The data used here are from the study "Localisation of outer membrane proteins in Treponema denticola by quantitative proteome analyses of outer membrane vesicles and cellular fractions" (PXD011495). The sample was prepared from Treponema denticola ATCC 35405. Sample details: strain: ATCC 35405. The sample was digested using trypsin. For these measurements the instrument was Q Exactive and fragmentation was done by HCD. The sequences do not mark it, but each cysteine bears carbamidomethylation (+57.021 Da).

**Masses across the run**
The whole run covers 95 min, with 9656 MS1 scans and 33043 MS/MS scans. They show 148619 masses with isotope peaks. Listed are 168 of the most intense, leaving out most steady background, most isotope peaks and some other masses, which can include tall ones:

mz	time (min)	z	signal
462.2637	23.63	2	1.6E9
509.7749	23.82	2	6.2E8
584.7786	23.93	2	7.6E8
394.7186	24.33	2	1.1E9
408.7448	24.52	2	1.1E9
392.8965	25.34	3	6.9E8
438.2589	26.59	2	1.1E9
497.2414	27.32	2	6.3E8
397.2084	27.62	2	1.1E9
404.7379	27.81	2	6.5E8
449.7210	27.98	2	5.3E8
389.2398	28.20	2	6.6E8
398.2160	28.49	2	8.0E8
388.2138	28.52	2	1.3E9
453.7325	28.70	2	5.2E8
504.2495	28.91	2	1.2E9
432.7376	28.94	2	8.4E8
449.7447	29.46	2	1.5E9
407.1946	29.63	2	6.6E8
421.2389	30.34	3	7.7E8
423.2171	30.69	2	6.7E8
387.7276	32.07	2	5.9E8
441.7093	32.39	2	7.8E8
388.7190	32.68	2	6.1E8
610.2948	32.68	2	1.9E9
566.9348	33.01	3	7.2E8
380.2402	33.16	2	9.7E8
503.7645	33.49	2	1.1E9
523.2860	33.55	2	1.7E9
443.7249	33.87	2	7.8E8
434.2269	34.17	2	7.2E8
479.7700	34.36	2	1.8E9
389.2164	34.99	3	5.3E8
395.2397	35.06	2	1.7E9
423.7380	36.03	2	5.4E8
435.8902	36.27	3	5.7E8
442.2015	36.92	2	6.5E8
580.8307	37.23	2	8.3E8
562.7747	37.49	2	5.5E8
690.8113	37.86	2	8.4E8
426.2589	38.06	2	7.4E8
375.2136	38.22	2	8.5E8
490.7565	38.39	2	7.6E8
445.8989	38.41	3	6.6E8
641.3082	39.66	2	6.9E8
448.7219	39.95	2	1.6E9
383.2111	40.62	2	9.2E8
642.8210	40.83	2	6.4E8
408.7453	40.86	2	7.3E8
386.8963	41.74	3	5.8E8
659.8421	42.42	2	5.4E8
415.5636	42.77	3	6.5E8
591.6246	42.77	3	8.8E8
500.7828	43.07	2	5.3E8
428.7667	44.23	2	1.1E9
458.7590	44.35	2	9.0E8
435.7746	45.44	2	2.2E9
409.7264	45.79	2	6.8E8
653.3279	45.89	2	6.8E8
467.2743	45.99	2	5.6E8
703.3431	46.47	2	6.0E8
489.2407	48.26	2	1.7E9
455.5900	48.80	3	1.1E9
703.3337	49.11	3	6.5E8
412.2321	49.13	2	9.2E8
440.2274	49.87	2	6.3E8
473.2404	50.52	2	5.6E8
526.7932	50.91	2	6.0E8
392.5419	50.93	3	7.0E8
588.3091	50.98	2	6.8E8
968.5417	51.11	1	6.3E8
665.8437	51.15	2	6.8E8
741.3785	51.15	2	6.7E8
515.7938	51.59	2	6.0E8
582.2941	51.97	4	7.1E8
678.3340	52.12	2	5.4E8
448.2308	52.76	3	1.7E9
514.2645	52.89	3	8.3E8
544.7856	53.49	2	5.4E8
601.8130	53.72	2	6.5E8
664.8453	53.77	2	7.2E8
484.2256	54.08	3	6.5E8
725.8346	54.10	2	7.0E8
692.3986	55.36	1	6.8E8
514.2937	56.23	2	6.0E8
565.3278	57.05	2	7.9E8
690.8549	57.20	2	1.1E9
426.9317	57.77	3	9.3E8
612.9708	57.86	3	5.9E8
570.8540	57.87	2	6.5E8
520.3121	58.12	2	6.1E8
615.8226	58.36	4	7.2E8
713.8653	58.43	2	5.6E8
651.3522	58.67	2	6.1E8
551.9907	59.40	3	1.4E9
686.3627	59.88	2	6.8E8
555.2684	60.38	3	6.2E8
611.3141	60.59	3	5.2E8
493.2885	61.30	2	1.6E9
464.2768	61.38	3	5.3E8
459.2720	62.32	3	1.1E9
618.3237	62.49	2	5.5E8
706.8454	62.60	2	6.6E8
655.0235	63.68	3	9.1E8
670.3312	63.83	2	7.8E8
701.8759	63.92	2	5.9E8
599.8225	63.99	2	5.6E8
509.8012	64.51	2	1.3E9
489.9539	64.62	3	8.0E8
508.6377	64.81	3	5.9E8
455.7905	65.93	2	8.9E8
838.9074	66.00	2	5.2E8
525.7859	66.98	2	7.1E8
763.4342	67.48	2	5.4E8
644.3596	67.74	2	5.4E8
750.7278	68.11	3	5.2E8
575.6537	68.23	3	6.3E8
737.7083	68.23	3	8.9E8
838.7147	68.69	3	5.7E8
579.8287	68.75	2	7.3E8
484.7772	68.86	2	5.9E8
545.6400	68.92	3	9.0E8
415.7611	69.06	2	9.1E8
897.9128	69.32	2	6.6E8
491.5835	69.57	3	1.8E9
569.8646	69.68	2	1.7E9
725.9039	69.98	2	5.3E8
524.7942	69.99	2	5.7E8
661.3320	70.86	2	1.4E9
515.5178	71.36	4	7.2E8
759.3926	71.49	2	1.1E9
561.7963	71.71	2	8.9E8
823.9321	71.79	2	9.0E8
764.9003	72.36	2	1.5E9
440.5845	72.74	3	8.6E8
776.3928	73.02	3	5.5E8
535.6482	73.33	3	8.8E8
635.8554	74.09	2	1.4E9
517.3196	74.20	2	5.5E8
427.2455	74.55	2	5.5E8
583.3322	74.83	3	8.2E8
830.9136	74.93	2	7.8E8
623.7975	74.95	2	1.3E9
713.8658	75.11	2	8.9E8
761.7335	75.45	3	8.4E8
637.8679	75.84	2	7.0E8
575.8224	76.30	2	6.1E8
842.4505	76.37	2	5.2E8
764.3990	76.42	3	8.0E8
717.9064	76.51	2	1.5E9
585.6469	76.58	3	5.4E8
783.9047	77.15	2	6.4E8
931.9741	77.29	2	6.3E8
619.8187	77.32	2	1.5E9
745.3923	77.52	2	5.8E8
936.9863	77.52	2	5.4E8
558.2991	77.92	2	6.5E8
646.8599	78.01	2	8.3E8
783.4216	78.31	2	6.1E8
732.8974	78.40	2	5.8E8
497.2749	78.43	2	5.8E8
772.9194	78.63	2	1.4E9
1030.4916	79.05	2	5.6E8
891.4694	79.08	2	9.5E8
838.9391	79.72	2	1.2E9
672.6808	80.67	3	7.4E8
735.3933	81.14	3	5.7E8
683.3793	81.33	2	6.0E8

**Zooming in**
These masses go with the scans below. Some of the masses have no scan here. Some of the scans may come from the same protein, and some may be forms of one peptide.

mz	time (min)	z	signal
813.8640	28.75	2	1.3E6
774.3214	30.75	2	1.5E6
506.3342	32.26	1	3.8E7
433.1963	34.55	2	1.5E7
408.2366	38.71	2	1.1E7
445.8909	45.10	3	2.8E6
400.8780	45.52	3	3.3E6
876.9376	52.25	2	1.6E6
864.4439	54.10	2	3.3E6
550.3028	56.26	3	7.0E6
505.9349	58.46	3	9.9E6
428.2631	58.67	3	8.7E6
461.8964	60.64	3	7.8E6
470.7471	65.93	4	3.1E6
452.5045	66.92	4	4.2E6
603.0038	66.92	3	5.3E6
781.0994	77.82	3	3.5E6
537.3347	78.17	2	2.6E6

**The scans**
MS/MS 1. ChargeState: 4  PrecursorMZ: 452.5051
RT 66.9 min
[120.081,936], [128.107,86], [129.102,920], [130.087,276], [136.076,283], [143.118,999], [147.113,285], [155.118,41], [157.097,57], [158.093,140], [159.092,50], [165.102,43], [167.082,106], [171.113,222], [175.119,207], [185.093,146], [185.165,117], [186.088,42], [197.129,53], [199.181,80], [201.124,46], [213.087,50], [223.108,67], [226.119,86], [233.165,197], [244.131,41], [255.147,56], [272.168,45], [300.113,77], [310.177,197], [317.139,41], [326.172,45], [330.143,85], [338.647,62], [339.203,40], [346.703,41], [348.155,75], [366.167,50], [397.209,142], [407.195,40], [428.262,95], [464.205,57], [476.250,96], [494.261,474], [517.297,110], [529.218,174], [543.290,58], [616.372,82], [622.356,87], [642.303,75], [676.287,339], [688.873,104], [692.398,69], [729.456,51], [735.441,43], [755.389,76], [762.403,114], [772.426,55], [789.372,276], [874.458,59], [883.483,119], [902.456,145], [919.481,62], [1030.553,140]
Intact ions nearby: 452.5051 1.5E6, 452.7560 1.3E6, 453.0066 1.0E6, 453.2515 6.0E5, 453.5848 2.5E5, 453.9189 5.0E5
Sequence: GLLFCRPDILKPSYK 0.99
What each peak is:
[120.081,936] <imm(F)>, [128.107,86] <?>, [129.102,920] <y1-H2O>, [130.087,276] <y1-NH3>, [136.076,283] <imm(Y)>, [143.118,999] <a2>, [147.113,285] <y1>, [155.118,41] <?>, [157.097,57] <int. PS-CO>, [158.093,140] <?>, [159.092,50] <?>, [165.102,43] <?>, [167.082,106] <int. PS-H2O>, [171.113,222] <b2>, [175.119,207] <?>, [185.093,146] <int. PS>, [185.165,117] <?>, [186.088,42] <?>, [197.129,53] <?>, [199.181,80] <?>, [201.124,46] <?>, [213.087,50] <int. PD>, [223.108,67] <?>, [226.119,86] <?>, [233.165,197] <?>, [244.131,41] <?>, [255.147,56] <?>, [272.168,45] <?>, [300.113,77] <?>, [310.177,197] <y2>, [317.139,41] <int. CR>, [326.172,45] <int. PDI>, [330.143,85] <int. PSY-H2O>, [338.647,62] <?>, [339.203,40] <?>, [346.703,41] <?>, [348.155,75] <int. PSY>, [366.167,50] <?>, [397.209,142] <y3>, [407.195,40] <?>, [428.262,95] <?>, [464.205,57] <int. FCR>, [476.250,96] <y4-H2O>, [494.261,474] <y4>, [517.297,110] <?>, [529.218,174] <int. CRPD>, [543.290,58] <?>, [616.372,82] <?>, [622.356,87] <y5>, [642.303,75] <?>, [676.287,339] <?>, [688.873,104] <y11++>, [692.398,69] <?>, [729.456,51] <?>, [735.441,43] <y6>, [755.389,76] <?>, [762.403,114] <y12++>, [772.426,55] <?>, [789.372,276] <?>, [874.458,59] <?>, [883.483,119] <?>, [902.456,145] <?>, [919.481,62] <?>, [1030.553,140] <?>

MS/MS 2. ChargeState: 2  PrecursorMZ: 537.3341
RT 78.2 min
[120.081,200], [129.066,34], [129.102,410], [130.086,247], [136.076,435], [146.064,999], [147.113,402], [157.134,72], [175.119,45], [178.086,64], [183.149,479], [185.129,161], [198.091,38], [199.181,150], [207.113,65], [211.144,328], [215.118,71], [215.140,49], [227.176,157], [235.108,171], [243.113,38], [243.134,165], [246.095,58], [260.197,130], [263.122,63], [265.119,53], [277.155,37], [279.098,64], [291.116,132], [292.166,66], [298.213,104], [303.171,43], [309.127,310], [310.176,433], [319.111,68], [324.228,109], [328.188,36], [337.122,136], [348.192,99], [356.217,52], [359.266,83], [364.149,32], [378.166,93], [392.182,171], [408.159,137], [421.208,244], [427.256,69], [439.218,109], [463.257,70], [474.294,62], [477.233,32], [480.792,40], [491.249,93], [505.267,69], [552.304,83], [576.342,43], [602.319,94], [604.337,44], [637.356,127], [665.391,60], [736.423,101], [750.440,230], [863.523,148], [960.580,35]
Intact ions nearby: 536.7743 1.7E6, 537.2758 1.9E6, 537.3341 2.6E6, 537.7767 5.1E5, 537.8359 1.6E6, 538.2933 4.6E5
Sequence: LPLLYDVLK 0.99
What each peak is:
[120.081,200] <?>, [129.066,34] <?>, [129.102,410] <y1-H2O>, [130.086,247] <y1-NH3>, [136.076,435] <imm(Y)>, [146.064,999] <?>, [147.113,402] <y1>, [157.134,72] <?>, [175.119,45] <?>, [178.086,64] <?>, [183.149,479] <a2>, [185.129,161] <?>, [198.091,38] <?>, [199.181,150] <?>, [207.113,65] <?>, [211.144,328] <b2>, [215.118,71] <?>, [215.140,49] <?>, [227.176,157] <?>, [235.108,171] <?>, [243.113,38] <?>, [243.134,165] <?>, [246.095,58] <?>, [260.197,130] <y2>, [263.122,63] <?>, [265.119,53] <?>, [277.155,37] <?>, [279.098,64] <?>, [291.116,132] <?>, [292.166,66] <?>, [298.213,104] <?>, [303.171,43] <?>, [309.127,310] <?>, [310.176,433] <y5-H2O++>, [319.111,68] <?>, [324.228,109] <b3>, [328.188,36] <int. DVL>, [337.122,136] <?>, [348.192,99] <?>, [356.217,52] <?>, [359.266,83] <y3>, [364.149,32] <?>, [378.166,93] <int. YDV>, [392.182,171] <int. LYD>, [408.159,137] <?>, [421.208,244] <?>, [427.256,69] <?>, [439.218,109] <?>, [463.257,70] <?>, [474.294,62] <y4>, [477.233,32] <?>, [480.792,40] <y8++>, [491.249,93] <int. LYDV>, [505.267,69] <int. LLYD>, [552.304,83] <?>, [576.342,43] <?>, [602.319,94] <int. PLLYD>, [604.337,44] <?>, [637.356,127] <y5>, [665.391,60] <?>, [736.423,101] <?>, [750.440,230] <y6>, [863.523,148] <y7>, [960.580,35] <y8>

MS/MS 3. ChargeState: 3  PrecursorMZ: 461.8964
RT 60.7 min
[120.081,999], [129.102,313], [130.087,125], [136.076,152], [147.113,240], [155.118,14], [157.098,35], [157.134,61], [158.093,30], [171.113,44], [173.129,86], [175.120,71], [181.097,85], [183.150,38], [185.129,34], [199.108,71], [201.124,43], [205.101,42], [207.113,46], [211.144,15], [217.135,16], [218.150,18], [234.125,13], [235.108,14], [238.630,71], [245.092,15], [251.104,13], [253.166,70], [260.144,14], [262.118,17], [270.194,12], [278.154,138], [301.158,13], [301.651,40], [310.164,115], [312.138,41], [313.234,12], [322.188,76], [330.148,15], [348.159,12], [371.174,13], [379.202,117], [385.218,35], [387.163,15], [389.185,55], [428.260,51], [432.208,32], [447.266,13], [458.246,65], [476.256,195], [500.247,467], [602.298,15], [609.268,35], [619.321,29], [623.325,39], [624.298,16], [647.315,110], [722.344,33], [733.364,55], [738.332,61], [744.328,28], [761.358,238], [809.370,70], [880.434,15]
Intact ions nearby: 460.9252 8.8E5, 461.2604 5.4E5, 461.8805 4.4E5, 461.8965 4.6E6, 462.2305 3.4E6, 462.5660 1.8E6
Sequence: LRDDFNFPTMK 0.99
What each peak is:
[120.081,999] <imm(F)>, [129.102,313] <y1-H2O>, [130.087,125] <y1-NH3>, [136.076,152] <?>, [147.113,240] <y1>, [155.118,14] <?>, [157.098,35] <?>, [157.134,61] <?>, [158.093,30] <?>, [171.113,44] <int. PT-CO>, [173.129,86] <?>, [175.120,71] <?>, [181.097,85] <y3-H2O++>, [183.150,38] <?>, [185.129,34] <?>, [199.108,71] <int. PT>, [201.124,43] <?>, [205.101,42] <?>, [207.113,46] <?>, [211.144,15] <?>, [217.135,16] <?>, [218.150,18] <?>, [234.125,13] <int. FN-CO>, [235.108,14] <?>, [238.630,71] <y4++>, [245.092,15] <?>, [251.104,13] <?>, [253.166,70] <b2-NH3>, [260.144,14] <y2-H2O>, [262.118,17] <int. FN>, [270.194,12] <b2>, [278.154,138] <y2>, [301.158,13] <?>, [301.651,40] <?>, [310.164,115] <?>, [312.138,41] <int. PTM-H2O>, [313.234,12] <?>, [322.188,76] <?>, [330.148,15] <int. PTM>, [348.159,12] <?>, [371.174,13] <?>, [379.202,117] <y3>, [385.218,35] <b3>, [387.163,15] <int. RDD>, [389.185,55] <?>, [428.260,51] <?>, [432.208,32] <?>, [447.266,13] <?>, [458.246,65] <y4-H2O>, [476.256,195] <y4>, [500.247,467] <b4>, [602.298,15] <?>, [609.268,35] <?>, [619.321,29] <a5>, [623.325,39] <y5>, [624.298,16] <?>, [647.315,110] <b5>, [722.344,33] <?>, [733.364,55] <a6>, [738.332,61] <?>, [744.328,28] <b6-NH3>, [761.358,238] <b6>, [809.370,70] <?>, [880.434,15] <?>

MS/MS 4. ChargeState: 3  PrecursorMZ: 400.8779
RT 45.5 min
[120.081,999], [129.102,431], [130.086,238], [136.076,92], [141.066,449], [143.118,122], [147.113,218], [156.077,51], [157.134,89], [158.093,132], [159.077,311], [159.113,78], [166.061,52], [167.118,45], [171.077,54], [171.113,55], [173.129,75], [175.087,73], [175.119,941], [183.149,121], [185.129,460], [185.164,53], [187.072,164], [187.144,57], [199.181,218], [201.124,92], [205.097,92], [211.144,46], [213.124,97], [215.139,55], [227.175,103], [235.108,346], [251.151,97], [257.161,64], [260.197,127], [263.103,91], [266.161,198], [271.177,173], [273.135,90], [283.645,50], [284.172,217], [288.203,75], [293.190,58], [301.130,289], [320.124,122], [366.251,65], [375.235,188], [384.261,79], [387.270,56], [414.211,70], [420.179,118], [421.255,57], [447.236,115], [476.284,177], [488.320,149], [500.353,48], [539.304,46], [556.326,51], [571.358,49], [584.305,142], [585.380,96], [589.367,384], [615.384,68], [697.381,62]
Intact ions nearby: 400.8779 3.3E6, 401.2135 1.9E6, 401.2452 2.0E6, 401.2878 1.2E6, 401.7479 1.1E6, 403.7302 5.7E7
Sequence: ADFGLIHYHK 0.99
What each peak is:
[120.081,999] <imm(F)>, [129.102,431] <y1-H2O>, [130.086,238] <y1-NH3>, [136.076,92] <imm(Y)>, [141.066,449] <?>, [143.118,122] <?>, [147.113,218] <y1>, [156.077,51] <?>, [157.134,89] <?>, [158.093,132] <?>, [159.077,311] <a2>, [159.113,78] <?>, [166.061,52] <?>, [167.118,45] <?>, [171.077,54] <?>, [171.113,55] <?>, [173.129,75] <?>, [175.087,73] <?>, [175.119,941] <?>, [183.149,121] <?>, [185.129,460] <?>, [185.164,53] <?>, [187.072,164] <b2>, [187.144,57] <?>, [199.181,218] <?>, [201.124,92] <?>, [205.097,92] <?>, [211.144,46] <?>, [213.124,97] <?>, [215.139,55] <?>, [227.175,103] <?>, [235.108,346] <?>, [251.151,97] <?>, [257.161,64] <?>, [260.197,127] <?>, [263.103,91] <?>, [266.161,198] <y2-H2O>, [271.177,173] <?>, [273.135,90] <?>, [283.645,50] <?>, [284.172,217] <y2>, [288.203,75] <?>, [293.190,58] <?>, [301.130,289] <?>, [320.124,122] <int. DFG>, [366.251,65] <?>, [375.235,188] <?>, [384.261,79] <?>, [387.270,56] <?>, [414.211,70] <?>, [420.179,118] <?>, [421.255,57] <int. GLIH>, [447.236,115] <y3>, [476.284,177] <?>, [488.320,149] <?>, [500.353,48] <?>, [539.304,46] <?>, [556.326,51] <?>, [571.358,49] <?>, [584.305,142] <?>, [585.380,96] <?>, [589.367,384] <?>, [615.384,68] <?>, [697.381,62] <y5>

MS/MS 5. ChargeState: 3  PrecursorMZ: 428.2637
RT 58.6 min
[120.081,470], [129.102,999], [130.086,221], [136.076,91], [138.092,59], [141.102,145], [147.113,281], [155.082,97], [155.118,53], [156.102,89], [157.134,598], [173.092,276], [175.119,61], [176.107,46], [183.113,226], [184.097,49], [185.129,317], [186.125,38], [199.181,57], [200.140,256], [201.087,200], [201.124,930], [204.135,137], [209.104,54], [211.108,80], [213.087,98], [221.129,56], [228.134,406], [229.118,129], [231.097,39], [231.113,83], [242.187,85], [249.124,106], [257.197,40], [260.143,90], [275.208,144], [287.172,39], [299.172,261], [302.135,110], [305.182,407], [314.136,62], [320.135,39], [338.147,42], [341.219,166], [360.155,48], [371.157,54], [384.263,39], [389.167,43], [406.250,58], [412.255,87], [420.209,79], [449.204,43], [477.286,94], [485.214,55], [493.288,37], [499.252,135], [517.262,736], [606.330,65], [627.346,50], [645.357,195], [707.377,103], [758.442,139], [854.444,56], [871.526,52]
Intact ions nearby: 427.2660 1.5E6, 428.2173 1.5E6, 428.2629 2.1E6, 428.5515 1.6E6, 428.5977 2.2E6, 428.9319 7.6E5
Sequence: IALNLLKPDTGK 0.99
What each peak is:
[120.081,470] <?>, [129.102,999] <y1-H2O>, [130.086,221] <y1-NH3>, [136.076,91] <?>, [138.092,59] <?>, [141.102,145] <?>, [147.113,281] <y1>, [155.082,97] <?>, [155.118,53] <?>, [156.102,89] <?>, [157.134,598] <a2>, [173.092,276] <?>, [175.119,61] <?>, [176.107,46] <?>, [183.113,226] <?>, [184.097,49] <?>, [185.129,317] <b2>, [186.125,38] <y2-H2O>, [199.181,57] <?>, [200.140,256] <?>, [201.087,200] <?>, [201.124,930] <?>, [204.135,137] <y2>, [209.104,54] <?>, [211.108,80] <?>, [213.087,98] <?>, [221.129,56] <?>, [228.134,406] <?>, [229.118,129] <?>, [231.097,39] <?>, [231.113,83] <?>, [242.187,85] <?>, [249.124,106] <?>, [257.197,40] <?>, [260.143,90] <?>, [275.208,144] <?>, [287.172,39] <y3-H2O>, [299.172,261] <int. ALN>, [302.135,110] <?>, [305.182,407] <y3>, [314.136,62] <int. PDT>, [320.135,39] <?>, [338.147,42] <?>, [341.219,166] <int. LNL>, [360.155,48] <?>, [371.157,54] <int. PDTG>, [384.263,39] <a4>, [389.167,43] <?>, [406.250,58] <?>, [412.255,87] <b4>, [420.209,79] <y4>, [449.204,43] <?>, [477.286,94] <?>, [485.214,55] <?>, [493.288,37] <y9++>, [499.252,135] <y5-H2O>, [517.262,736] <y5>, [606.330,65] <?>, [627.346,50] <y6-H2O>, [645.357,195] <y6>, [707.377,103] <?>, [758.442,139] <y7>, [854.444,56] <?>, [871.526,52] <y8>

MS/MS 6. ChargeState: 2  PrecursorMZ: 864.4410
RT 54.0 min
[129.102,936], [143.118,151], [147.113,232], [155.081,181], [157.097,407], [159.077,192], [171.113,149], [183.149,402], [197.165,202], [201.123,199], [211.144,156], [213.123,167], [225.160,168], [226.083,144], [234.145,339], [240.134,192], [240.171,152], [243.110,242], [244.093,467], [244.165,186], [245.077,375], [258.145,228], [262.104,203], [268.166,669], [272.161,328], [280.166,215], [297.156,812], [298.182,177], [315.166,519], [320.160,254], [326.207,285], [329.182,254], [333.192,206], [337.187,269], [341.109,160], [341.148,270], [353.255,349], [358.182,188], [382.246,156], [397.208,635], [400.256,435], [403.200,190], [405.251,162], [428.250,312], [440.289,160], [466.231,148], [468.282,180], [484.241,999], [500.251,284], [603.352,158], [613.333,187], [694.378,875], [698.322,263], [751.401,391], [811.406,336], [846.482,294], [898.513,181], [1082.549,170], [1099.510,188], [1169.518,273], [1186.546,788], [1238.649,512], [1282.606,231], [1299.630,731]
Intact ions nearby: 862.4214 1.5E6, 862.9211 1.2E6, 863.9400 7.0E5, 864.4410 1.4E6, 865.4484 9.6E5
Sequence: GVTGIISNRPQDLNQD isolated at M+1 0.99
What each peak is:
[129.102,936] <a2>, [143.118,151] <int. GI-CO>, [147.113,232] <?>, [155.081,181] <?>, [157.097,407] <b2>, [159.077,192] <int. TG>, [171.113,149] <int. GI>, [183.149,402] <?>, [197.165,202] <?>, [201.123,199] <int. VT>, [211.144,156] <?>, [213.123,167] <?>, [225.160,168] <?>, [226.083,144] <?>, [234.145,339] <?>, [240.134,192] <b3-H2O>, [240.171,152] <?>, [243.110,242] <int. NQ>, [244.093,467] <y2-H2O>, [244.165,186] <?>, [245.077,375] <y2-NH3>, [258.145,228] <b3>, [262.104,203] <y2>, [268.166,669] <?>, [272.161,328] <int. TGI>, [280.166,215] <?>, [297.156,812] <b4-H2O>, [298.182,177] <?>, [315.166,519] <b4>, [320.160,254] <?>, [326.207,285] <?>, [329.182,254] <?>, [333.192,206] <?>, [337.187,269] <?>, [341.109,160] <?>, [341.148,270] <int. PQD>, [353.255,349] <?>, [358.182,188] <int. SNR>, [382.246,156] <?>, [397.208,635] <?>, [400.256,435] <a5>, [403.200,190] <?>, [405.251,162] <?>, [428.250,312] <b5>, [440.289,160] <?>, [466.231,148] <?>, [468.282,180] <?>, [484.241,999] <?>, [500.251,284] <?>, [603.352,158] <?>, [613.333,187] <?>, [694.378,875] <?>, [698.322,263] <?>, [751.401,391] <?>, [811.406,336] <?>, [846.482,294] <?>, [898.513,181] <b9>, [1082.549,170] <?>, [1099.510,188] <y9>, [1169.518,273] <y10-NH3>, [1186.546,788] <y10>, [1238.649,512] <b12>, [1282.606,231] <y11-NH3>, [1299.630,731] <y11>

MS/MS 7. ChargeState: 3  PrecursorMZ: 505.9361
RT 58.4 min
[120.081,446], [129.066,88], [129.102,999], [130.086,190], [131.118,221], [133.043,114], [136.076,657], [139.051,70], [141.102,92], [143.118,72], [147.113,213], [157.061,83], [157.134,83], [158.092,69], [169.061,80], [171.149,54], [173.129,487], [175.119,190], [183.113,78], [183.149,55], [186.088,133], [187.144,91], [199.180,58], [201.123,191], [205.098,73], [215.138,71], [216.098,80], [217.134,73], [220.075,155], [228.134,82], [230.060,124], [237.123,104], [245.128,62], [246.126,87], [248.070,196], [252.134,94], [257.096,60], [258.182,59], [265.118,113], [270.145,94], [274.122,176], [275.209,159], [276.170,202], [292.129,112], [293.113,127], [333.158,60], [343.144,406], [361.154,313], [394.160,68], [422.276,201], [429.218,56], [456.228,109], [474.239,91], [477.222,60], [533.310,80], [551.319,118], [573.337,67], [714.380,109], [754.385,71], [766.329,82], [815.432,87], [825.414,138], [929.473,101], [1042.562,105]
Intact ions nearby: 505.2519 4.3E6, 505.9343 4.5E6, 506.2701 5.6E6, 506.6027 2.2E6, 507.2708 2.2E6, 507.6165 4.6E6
Sequence: ICSILNTYEFKK 0.99
What each peak is:
[120.081,446] <imm(F)>, [129.066,88] <?>, [129.102,999] <y1-H2O>, [130.086,190] <y1-NH3>, [131.118,221] <?>, [133.043,114] <imm(C(cam))>, [136.076,657] <imm(Y)>, [139.051,70] <?>, [141.102,92] <?>, [143.118,72] <?>, [147.113,213] <y1>, [157.061,83] <?>, [157.134,83] <?>, [158.092,69] <?>, [169.061,80] <?>, [171.149,54] <?>, [173.129,487] <?>, [175.119,190] <?>, [183.113,78] <?>, [183.149,55] <?>, [186.088,133] <?>, [187.144,91] <?>, [199.180,58] <?>, [201.123,191] <?>, [205.098,73] <?>, [215.138,71] <?>, [216.098,80] <?>, [217.134,73] <?>, [220.075,155] <?>, [228.134,82] <?>, [230.060,124] <?>, [237.123,104] <?>, [245.128,62] <?>, [246.126,87] <a2>, [248.070,196] <?>, [252.134,94] <?>, [257.096,60] <?>, [258.182,59] <y2-NH3>, [265.118,113] <?>, [270.145,94] <?>, [274.122,176] <b2>, [275.209,159] <y2>, [276.170,202] <?>, [292.129,112] <?>, [293.113,127] <?>, [333.158,60] <a3>, [343.144,406] <b3-H2O>, [361.154,313] <b3>, [394.160,68] <int. TYE>, [422.276,201] <y3>, [429.218,56] <?>, [456.228,109] <b4-H2O>, [474.239,91] <b4>, [477.222,60] <?>, [533.310,80] <y4-H2O>, [551.319,118] <y4>, [573.337,67] <?>, [714.380,109] <y5>, [754.385,71] <?>, [766.329,82] <?>, [815.432,87] <y6>, [825.414,138] <?>, [929.473,101] <y7>, [1042.562,105] <y8>

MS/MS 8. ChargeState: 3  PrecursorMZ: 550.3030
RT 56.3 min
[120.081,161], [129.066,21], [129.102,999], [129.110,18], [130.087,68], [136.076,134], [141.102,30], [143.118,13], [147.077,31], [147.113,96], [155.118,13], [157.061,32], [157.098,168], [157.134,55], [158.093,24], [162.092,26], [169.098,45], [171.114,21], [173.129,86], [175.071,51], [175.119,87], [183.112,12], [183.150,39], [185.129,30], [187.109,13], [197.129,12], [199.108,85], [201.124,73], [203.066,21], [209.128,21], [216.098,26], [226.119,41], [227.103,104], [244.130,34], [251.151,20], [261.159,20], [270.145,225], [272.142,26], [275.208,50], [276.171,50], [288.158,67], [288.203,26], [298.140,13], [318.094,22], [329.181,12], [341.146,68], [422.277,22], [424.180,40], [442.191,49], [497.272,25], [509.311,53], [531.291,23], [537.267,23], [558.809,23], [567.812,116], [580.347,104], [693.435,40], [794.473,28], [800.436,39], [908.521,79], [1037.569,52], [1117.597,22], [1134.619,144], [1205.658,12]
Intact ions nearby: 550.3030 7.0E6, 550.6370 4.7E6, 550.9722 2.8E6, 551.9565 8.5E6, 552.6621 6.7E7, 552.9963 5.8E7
Sequence: GVSSLAPENTIASFKK 0.99
What each peak is:
[120.081,161] <imm(F)>, [129.066,21] <?>, [129.102,999] <a2>, [129.110,18] <?>, [130.087,68] <y1-NH3>, [136.076,134] <?>, [141.102,30] <int. AP-CO>, [143.118,13] <?>, [147.077,31] <int. SS-CO>, [147.113,96] <y1>, [155.118,13] <?>, [157.061,32] <int. SS-H2O>, [157.098,168] <b2>, [157.134,55] <int. LA-CO>, [158.093,24] <?>, [162.092,26] <?>, [169.098,45] <int. AP>, [171.114,21] <?>, [173.129,86] <int. SL-CO>, [175.071,51] <int. SS>, [175.119,87] <?>, [183.112,12] <int. SL-H2O>, [183.150,39] <?>, [185.129,30] <int. LA>, [187.109,13] <int. VS>, [197.129,12] <?>, [199.108,85] <int. PE-CO>, [201.124,73] <int. SL>, [203.066,21] <?>, [209.128,21] <?>, [216.098,26] <int. NT>, [226.119,41] <b3-H2O>, [227.103,104] <int. PE>, [244.130,34] <b3>, [251.151,20] <?>, [261.159,20] <?>, [270.145,225] <int. SSL-H2O>, [272.142,26] <?>, [275.208,50] <y2>, [276.171,50] <int. FK>, [288.158,67] <int. SSL>, [288.203,26] <?>, [298.140,13] <int. APE>, [318.094,22] <?>, [329.181,12] <int. NTI>, [341.146,68] <int. PEN>, [422.277,22] <y3>, [424.180,40] <?>, [442.191,49] <int. PENT>, [497.272,25] <b6-H2O>, [509.311,53] <y4>, [531.291,23] <?>, [537.267,23] <?>, [558.809,23] <y10-H2O++>, [567.812,116] <y10++>, [580.347,104] <y5>, [693.435,40] <y6>, [794.473,28] <y7>, [800.436,39] <?>, [908.521,79] <y8>, [1037.569,52] <y9>, [1117.597,22] <y10-NH3>, [1134.619,144] <y10>, [1205.658,12] <y11>

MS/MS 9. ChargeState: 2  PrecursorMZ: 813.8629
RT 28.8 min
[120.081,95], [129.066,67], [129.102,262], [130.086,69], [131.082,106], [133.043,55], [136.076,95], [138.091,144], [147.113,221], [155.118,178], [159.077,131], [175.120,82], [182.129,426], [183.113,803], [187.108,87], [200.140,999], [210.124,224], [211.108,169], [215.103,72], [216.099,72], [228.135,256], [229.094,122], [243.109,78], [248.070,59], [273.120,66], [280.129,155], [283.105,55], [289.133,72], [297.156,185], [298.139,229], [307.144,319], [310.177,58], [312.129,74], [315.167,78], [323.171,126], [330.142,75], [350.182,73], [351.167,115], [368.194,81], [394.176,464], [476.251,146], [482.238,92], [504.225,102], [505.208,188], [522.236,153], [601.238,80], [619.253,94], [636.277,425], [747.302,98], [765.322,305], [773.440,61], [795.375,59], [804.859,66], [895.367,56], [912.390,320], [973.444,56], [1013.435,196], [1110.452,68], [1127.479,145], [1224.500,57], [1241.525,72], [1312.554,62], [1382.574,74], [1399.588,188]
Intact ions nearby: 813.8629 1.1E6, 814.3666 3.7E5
Sequence: QVSANNTFENQSCK 0.99
What each peak is:
[120.081,95] <imm(F)>, [129.066,67] <?>, [129.102,262] <y1-H2O>, [130.086,69] <y1-NH3>, [131.082,106] <int. SA-CO>, [133.043,55] <imm(C(cam))>, [136.076,95] <?>, [138.091,144] <?>, [147.113,221] <y1>, [155.118,178] <?>, [159.077,131] <int. SA>, [175.120,82] <?>, [182.129,426] <?>, [183.113,803] <?>, [187.108,87] <int. VS>, [200.140,999] <a2>, [210.124,224] <b2-H2O>, [211.108,169] <b2-NH3>, [215.103,72] <?>, [216.099,72] <int. NT>, [228.135,256] <b2>, [229.094,122] <int. NN>, [243.109,78] <int. NQ>, [248.070,59] <int. SC>, [273.120,66] <int. SAN>, [280.129,155] <?>, [283.105,55] <?>, [289.133,72] <y2-H2O>, [297.156,185] <b3-H2O>, [298.139,229] <b3-NH3>, [307.144,319] <y2>, [310.177,58] <?>, [312.129,74] <int. NNT-H2O>, [315.167,78] <b3>, [323.171,126] <?>, [330.142,75] <int. NNT>, [350.182,73] <?>, [351.167,115] <?>, [368.194,81] <b4-H2O>, [394.176,464] <y3>, [476.251,146] <?>, [482.238,92] <b5-H2O>, [504.225,102] <y4-H2O>, [505.208,188] <y4-NH3>, [522.236,153] <y4>, [601.238,80] <?>, [619.253,94] <y5-NH3>, [636.277,425] <y5>, [747.302,98] <?>, [765.322,305] <y6>, [773.440,61] <?>, [795.375,59] <?>, [804.859,66] <p-H2O++>, [895.367,56] <y7-NH3>, [912.390,320] <y7>, [973.444,56] <b9-H2O>, [1013.435,196] <y8>, [1110.452,68] <y9-NH3>, [1127.479,145] <y9>, [1224.500,57] <y10-NH3>, [1241.525,72] <y10>, [1312.554,62] <y11>, [1382.574,74] <y12-NH3>, [1399.588,188] <y12>

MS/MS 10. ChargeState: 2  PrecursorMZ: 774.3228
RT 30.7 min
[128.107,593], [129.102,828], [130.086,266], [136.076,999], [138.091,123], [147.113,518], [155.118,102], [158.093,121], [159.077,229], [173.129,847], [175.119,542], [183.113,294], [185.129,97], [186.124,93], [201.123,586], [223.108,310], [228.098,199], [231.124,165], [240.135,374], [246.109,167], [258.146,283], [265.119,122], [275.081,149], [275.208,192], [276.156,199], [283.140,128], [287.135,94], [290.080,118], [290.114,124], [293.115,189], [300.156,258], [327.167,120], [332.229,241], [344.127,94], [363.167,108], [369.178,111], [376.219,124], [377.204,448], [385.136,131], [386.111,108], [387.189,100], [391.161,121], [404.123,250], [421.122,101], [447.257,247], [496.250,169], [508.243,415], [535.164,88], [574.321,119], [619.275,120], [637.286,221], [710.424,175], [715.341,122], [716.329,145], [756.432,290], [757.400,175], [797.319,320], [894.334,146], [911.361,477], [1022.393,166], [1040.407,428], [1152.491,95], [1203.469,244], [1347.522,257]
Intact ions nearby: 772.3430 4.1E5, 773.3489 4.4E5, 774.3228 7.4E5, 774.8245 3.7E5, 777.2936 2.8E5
Sequence: VTGSYENCEMTEK 0.99
What each peak is:
[128.107,593] <?>, [129.102,828] <y1-H2O>, [130.086,266] <y1-NH3>, [136.076,999] <imm(Y)>, [138.091,123] <?>, [147.113,518] <y1>, [155.118,102] <?>, [158.093,121] <?>, [159.077,229] <int. TG>, [173.129,847] <a2>, [175.119,542] <?>, [183.113,294] <b2-H2O>, [185.129,97] <?>, [186.124,93] <?>, [201.123,586] <b2>, [223.108,310] <?>, [228.098,199] <int. TGS-H2O>, [231.124,165] <?>, [240.135,374] <b3-H2O>, [246.109,167] <int. TGS>, [258.146,283] <b3>, [265.119,122] <int. YE-CO>, [275.081,149] <int. NC>, [275.208,192] <?>, [276.156,199] <y2>, [283.140,128] <?>, [287.135,94] <?>, [290.080,118] <int. CE>, [290.114,124] <?>, [293.115,189] <int. YE>, [300.156,258] <?>, [327.167,120] <b4-H2O>, [332.229,241] <?>, [344.127,94] <?>, [363.167,108] <?>, [369.178,111] <?>, [376.219,124] <?>, [377.204,448] <y3>, [385.136,131] <?>, [386.111,108] <int. ENC-H2O>, [387.189,100] <?>, [391.161,121] <?>, [404.123,250] <int. ENC>, [421.122,101] <int. CEM>, [447.257,247] <?>, [496.250,169] <?>, [508.243,415] <b5>, [535.164,88] <int. NCEM>, [574.321,119] <?>, [619.275,120] <b6-H2O>, [637.286,221] <b6>, [710.424,175] <?>, [715.341,122] <?>, [716.329,145] <?>, [756.432,290] <?>, [757.400,175] <?>, [797.319,320] <y6>, [894.334,146] <b8-NH3>, [911.361,477] <b8>, [1022.393,166] <b9-H2O>, [1040.407,428] <b9>, [1152.491,95] <?>, [1203.469,244] <y9>, [1347.522,257] <y11>

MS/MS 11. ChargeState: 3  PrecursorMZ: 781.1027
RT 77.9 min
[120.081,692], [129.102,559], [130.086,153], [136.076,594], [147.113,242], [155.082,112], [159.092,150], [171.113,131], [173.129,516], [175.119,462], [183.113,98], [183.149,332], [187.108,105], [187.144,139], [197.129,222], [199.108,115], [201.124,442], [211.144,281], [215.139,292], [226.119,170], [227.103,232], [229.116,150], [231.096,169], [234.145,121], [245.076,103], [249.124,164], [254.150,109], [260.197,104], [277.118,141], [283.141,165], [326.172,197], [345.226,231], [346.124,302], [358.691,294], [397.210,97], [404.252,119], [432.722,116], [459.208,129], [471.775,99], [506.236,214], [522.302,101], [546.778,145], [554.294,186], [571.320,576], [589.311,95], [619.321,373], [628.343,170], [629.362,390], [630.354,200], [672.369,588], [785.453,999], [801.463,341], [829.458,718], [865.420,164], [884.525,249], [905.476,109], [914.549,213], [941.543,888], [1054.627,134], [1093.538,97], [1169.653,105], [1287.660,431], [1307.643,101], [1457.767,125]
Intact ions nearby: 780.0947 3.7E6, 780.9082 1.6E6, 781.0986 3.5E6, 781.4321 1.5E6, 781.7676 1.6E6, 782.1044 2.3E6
Sequence: YRGELPILTEDLGVITPEVAR 0.90
What each peak is:
[120.081,692] <?>, [129.102,559] <?>, [130.086,153] <?>, [136.076,594] <imm(Y)>, [147.113,242] <?>, [155.082,112] <?>, [159.092,150] <?>, [171.113,131] <int. LG>, [173.129,516] <?>, [175.119,462] <y1>, [183.113,98] <?>, [183.149,332] <int. LP-CO>, [187.108,105] <?>, [187.144,139] <int. LT-CO>, [197.129,222] <int. LT-H2O>, [199.108,115] <int. TP>, [201.124,442] <int. DL-CO>, [211.144,281] <int. LP>, [215.139,292] <int. LT>, [226.119,170] <?>, [227.103,232] <int. PE>, [229.116,150] <int. DL>, [231.096,169] <int. TE>, [234.145,121] <?>, [245.076,103] <int. ED>, [249.124,164] <?>, [254.150,109] <?>, [260.197,104] <?>, [277.118,141] <?>, [283.141,165] <?>, [326.172,197] <int. PEV>, [345.226,231] <y3>, [346.124,302] <int. TED>, [358.691,294] <b6++>, [397.210,97] <int. GELP>, [404.252,119] <?>, [432.722,116] <?>, [459.208,129] <int. LTED>, [471.775,99] <b8++>, [506.236,214] <b4>, [522.302,101] <b9++>, [546.778,145] <?>, [554.294,186] <y5-NH3>, [571.320,576] <y5>, [589.311,95] <?>, [619.321,373] <b5>, [628.343,170] <?>, [629.362,390] <?>, [630.354,200] <?>, [672.369,588] <y6>, [785.453,999] <y7>, [801.463,341] <a7>, [829.458,718] <b7>, [865.420,164] <?>, [884.525,249] <y8>, [905.476,109] <?>, [914.549,213] <?>, [941.543,888] <y9>, [1054.627,134] <y10>, [1093.538,97] <?>, [1169.653,105] <y11>, [1287.660,431] <b11>, [1307.643,101] <?>, [1457.767,125] <b13>

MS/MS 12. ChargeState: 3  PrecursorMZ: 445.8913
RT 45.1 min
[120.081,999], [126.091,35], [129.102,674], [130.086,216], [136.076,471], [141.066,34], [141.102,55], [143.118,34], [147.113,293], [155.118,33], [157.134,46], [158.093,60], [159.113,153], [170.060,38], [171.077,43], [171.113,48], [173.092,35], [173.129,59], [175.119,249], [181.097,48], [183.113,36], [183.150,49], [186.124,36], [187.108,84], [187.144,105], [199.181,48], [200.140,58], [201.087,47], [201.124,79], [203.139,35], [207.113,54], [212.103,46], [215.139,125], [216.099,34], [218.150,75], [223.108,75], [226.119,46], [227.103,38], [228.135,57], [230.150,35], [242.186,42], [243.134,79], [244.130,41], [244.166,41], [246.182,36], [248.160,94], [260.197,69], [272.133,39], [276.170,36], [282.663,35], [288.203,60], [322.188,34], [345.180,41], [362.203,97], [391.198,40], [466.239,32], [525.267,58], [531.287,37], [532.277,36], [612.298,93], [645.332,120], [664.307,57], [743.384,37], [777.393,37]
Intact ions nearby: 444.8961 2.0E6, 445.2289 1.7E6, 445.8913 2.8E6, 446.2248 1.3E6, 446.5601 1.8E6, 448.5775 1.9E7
Sequence: FKDVSFSYNTK 0.98
What each peak is:
[120.081,999] <imm(F)>, [126.091,35] <?>, [129.102,674] <y1-H2O>, [130.086,216] <y1-NH3>, [136.076,471] <imm(Y)>, [141.066,34] <?>, [141.102,55] <?>, [143.118,34] <?>, [147.113,293] <y1>, [155.118,33] <?>, [157.134,46] <?>, [158.093,60] <?>, [159.113,153] <int. VS-CO>, [170.060,38] <?>, [171.077,43] <?>, [171.113,48] <?>, [173.092,35] <y3-NH3++>, [173.129,59] <?>, [175.119,249] <?>, [181.097,48] <?>, [183.113,36] <?>, [183.150,49] <?>, [186.124,36] <?>, [187.108,84] <int. VS>, [187.144,105] <?>, [199.181,48] <?>, [200.140,58] <?>, [201.087,47] <?>, [201.124,79] <?>, [203.139,35] <?>, [207.113,54] <?>, [212.103,46] <?>, [215.139,125] <?>, [216.099,34] <int. NT>, [218.150,75] <?>, [223.108,75] <?>, [226.119,46] <?>, [227.103,38] <?>, [228.135,57] <?>, [230.150,35] <y2-H2O>, [242.186,42] <?>, [243.134,79] <?>, [244.130,41] <int. KD>, [244.166,41] <?>, [246.182,36] <?>, [248.160,94] <y2>, [260.197,69] <?>, [272.133,39] <?>, [276.170,36] <b2>, [282.663,35] <?>, [288.203,60] <?>, [322.188,34] <?>, [345.180,41] <y3-NH3>, [362.203,97] <y3>, [391.198,40] <b3>, [466.239,32] <?>, [525.267,58] <y4>, [531.287,37] <?>, [532.277,36] <?>, [612.298,93] <y5>, [645.332,120] <?>, [664.307,57] <?>, [743.384,37] <?>, [777.393,37] <?>

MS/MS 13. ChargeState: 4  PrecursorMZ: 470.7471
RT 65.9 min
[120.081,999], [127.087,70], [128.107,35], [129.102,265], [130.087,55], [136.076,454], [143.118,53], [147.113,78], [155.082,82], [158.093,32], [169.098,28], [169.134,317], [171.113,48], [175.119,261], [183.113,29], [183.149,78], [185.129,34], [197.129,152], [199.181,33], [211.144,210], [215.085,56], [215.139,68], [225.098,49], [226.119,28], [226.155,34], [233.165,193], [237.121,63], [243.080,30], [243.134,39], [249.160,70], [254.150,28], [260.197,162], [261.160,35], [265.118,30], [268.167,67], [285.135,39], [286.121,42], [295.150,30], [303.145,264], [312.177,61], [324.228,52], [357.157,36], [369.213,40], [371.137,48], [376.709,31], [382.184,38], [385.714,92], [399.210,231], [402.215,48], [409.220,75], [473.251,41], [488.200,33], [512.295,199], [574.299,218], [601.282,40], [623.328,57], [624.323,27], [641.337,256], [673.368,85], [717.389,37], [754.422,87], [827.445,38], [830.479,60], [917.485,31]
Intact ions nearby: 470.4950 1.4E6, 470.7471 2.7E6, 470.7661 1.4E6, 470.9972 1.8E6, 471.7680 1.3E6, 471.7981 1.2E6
Sequence: FLDDKELTYIEISHR isolated at M+1 0.99
What each peak is:
[120.081,999] <imm(F)>, [127.087,70] <?>, [128.107,35] <?>, [129.102,265] <?>, [130.087,55] <?>, [136.076,454] <imm(Y)>, [143.118,53] <?>, [147.113,78] <?>, [155.082,82] <?>, [158.093,32] <y1-NH3>, [169.098,28] <?>, [169.134,317] <?>, [171.113,48] <?>, [175.119,261] <y1>, [183.113,29] <?>, [183.149,78] <?>, [185.129,34] <?>, [197.129,152] <int. LT-H2O>, [199.181,33] <?>, [211.144,210] <?>, [215.085,56] <?>, [215.139,68] <int. LT>, [225.098,49] <int. SH>, [226.119,28] <?>, [226.155,34] <?>, [233.165,193] <a2>, [237.121,63] <?>, [243.080,30] <?>, [243.134,39] <int. EL>, [249.160,70] <?>, [254.150,28] <?>, [260.197,162] <?>, [261.160,35] <b2>, [265.118,30] <int. TY>, [268.167,67] <?>, [285.135,39] <?>, [286.121,42] <?>, [295.150,30] <y2-NH3>, [303.145,264] <?>, [312.177,61] <y2>, [324.228,52] <?>, [357.157,36] <?>, [369.213,40] <?>, [371.137,48] <?>, [376.709,31] <?>, [382.184,38] <y3-NH3>, [385.714,92] <?>, [399.210,231] <y3>, [402.215,48] <?>, [409.220,75] <?>, [473.251,41] <?>, [488.200,33] <int. DDKE>, [512.295,199] <y4>, [574.299,218] <?>, [601.282,40] <?>, [623.328,57] <y5-H2O>, [624.323,27] <?>, [641.337,256] <y5>, [673.368,85] <?>, [717.389,37] <?>, [754.422,87] <y6>, [827.445,38] <?>, [830.479,60] <?>, [917.485,31] <y7>

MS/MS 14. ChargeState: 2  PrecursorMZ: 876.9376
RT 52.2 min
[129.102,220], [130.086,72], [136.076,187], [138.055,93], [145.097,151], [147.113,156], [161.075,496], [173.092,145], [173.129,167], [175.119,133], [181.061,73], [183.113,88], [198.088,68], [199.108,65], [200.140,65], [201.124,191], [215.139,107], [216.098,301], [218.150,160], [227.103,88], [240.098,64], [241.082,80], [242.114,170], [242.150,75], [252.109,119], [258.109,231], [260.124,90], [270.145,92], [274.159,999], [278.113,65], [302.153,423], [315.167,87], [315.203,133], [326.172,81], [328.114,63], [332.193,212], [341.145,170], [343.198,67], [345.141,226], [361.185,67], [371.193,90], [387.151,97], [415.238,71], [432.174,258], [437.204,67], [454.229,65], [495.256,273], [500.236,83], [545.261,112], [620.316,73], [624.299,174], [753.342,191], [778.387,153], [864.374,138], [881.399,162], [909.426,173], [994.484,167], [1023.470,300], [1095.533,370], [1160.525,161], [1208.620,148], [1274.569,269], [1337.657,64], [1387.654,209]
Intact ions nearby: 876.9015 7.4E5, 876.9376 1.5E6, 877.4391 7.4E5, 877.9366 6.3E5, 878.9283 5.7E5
Sequence: ISSQEITLQEEYNAK 0.99
What each peak is:
[129.102,220] <y1-H2O>, [130.086,72] <y1-NH3>, [136.076,187] <imm(Y)>, [138.055,93] <?>, [145.097,151] <?>, [147.113,156] <y1>, [161.075,496] <?>, [173.092,145] <?>, [173.129,167] <a2>, [175.119,133] <?>, [181.061,73] <?>, [183.113,88] <b2-H2O>, [198.088,68] <?>, [199.108,65] <?>, [200.140,65] <y2-H2O>, [201.124,191] <b2>, [215.139,107] <?>, [216.098,301] <?>, [218.150,160] <y2>, [227.103,88] <?>, [240.098,64] <?>, [241.082,80] <?>, [242.114,170] <?>, [242.150,75] <?>, [252.109,119] <?>, [258.109,231] <?>, [260.124,90] <?>, [270.145,92] <b3-H2O>, [274.159,999] <?>, [278.113,65] <?>, [302.153,423] <?>, [315.167,87] <y3-NH3>, [315.203,133] <?>, [326.172,81] <?>, [328.114,63] <?>, [332.193,212] <y3>, [341.145,170] <?>, [343.198,67] <int. TLQ>, [345.141,226] <int. SQE>, [361.185,67] <?>, [371.193,90] <int. QEI>, [387.151,97] <int. QEE>, [415.238,71] <?>, [432.174,258] <int. SSQE>, [437.204,67] <?>, [454.229,65] <?>, [495.256,273] <y4>, [500.236,83] <int. LQEE>, [545.261,112] <b5>, [620.316,73] <?>, [624.299,174] <y5>, [753.342,191] <y6>, [778.387,153] <?>, [864.374,138] <y7-NH3>, [881.399,162] <y7>, [909.426,173] <?>, [994.484,167] <y8>, [1023.470,300] <?>, [1095.533,370] <y9>, [1160.525,161] <?>, [1208.620,148] <y10>, [1274.569,269] <?>, [1337.657,64] <y11>, [1387.654,209] <?>

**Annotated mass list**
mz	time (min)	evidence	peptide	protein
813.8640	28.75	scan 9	QVSANNTFENQSCK	ABC transporter, ATP-binding/permease protein (Q73QS0)
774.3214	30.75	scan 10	VTGSYENCEMTEK	malQ
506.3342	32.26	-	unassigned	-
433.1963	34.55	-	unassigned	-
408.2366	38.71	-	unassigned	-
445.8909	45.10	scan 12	FKDVSFSYNTK	ABC transporter, ATP-binding/permease protein (Q73QS0)
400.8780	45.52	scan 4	ADFGLIHYHK	malQ
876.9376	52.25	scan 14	ISSQEITLQEEYNAK	ABC transporter, ATP-binding/permease protein (Q73QS0)
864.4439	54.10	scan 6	GVTGIISNRPQDLNQD isolated at M+1	Glycerophosphoryl diester phosphodiesterase, putative (Q73PK0)
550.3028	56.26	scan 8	GVSSLAPENTIASFKK	Glycerophosphoryl diester phosphodiesterase, putative (Q73PK0)
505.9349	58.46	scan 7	ICSILNTYEFKK	malQ
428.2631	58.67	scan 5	IALNLLKPDTGK	ABC transporter, ATP-binding/permease protein (Q73QS0)
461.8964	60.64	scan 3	LRDDFNFPTMK	malQ
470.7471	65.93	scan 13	FLDDKELTYIEISHR isolated at M+1	ABC transporter, ATP-binding/permease protein (Q73QS0)
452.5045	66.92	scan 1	GLLFCRPDILKPSYK	Glycerophosphoryl diester phosphodiesterase, putative (Q73PK0)
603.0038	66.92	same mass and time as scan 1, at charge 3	GLLFCRPDILKPSYK	Glycerophosphoryl diester phosphodiesterase, putative (Q73PK0)
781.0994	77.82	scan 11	YRGELPILTEDLGVITPEVAR	malQ
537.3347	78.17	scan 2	LPLLYDVLK	Glycerophosphoryl diester phosphodiesterase, putative (Q73PK0)

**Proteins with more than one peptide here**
- Scans 1, 2, 6 and 8: 4 peptides of Glycerophosphoryl diester phosphodiesterase, putative (TDE_0799, Q73PK0). These scans cover residues 19-34, 109-117, 202-216 and 244-259 of its 259 residues.
- Scans 3, 4, 7, 10 and 11: 5 peptides of 4-alpha-glucanotransferase (malQ, Q73JN0). These scans cover residues 102-111, 358-389, 458-469 and 517-529 of its 540 residues.
- Scans 5, 9, 12, 13 and 14: 5 peptides of ABC transporter, ATP-binding/permease protein (TDE_0373, Q73QS0). These scans cover residues 167-181, 205-218, 315-325, 362-373 and 483-497 of its 523 residues.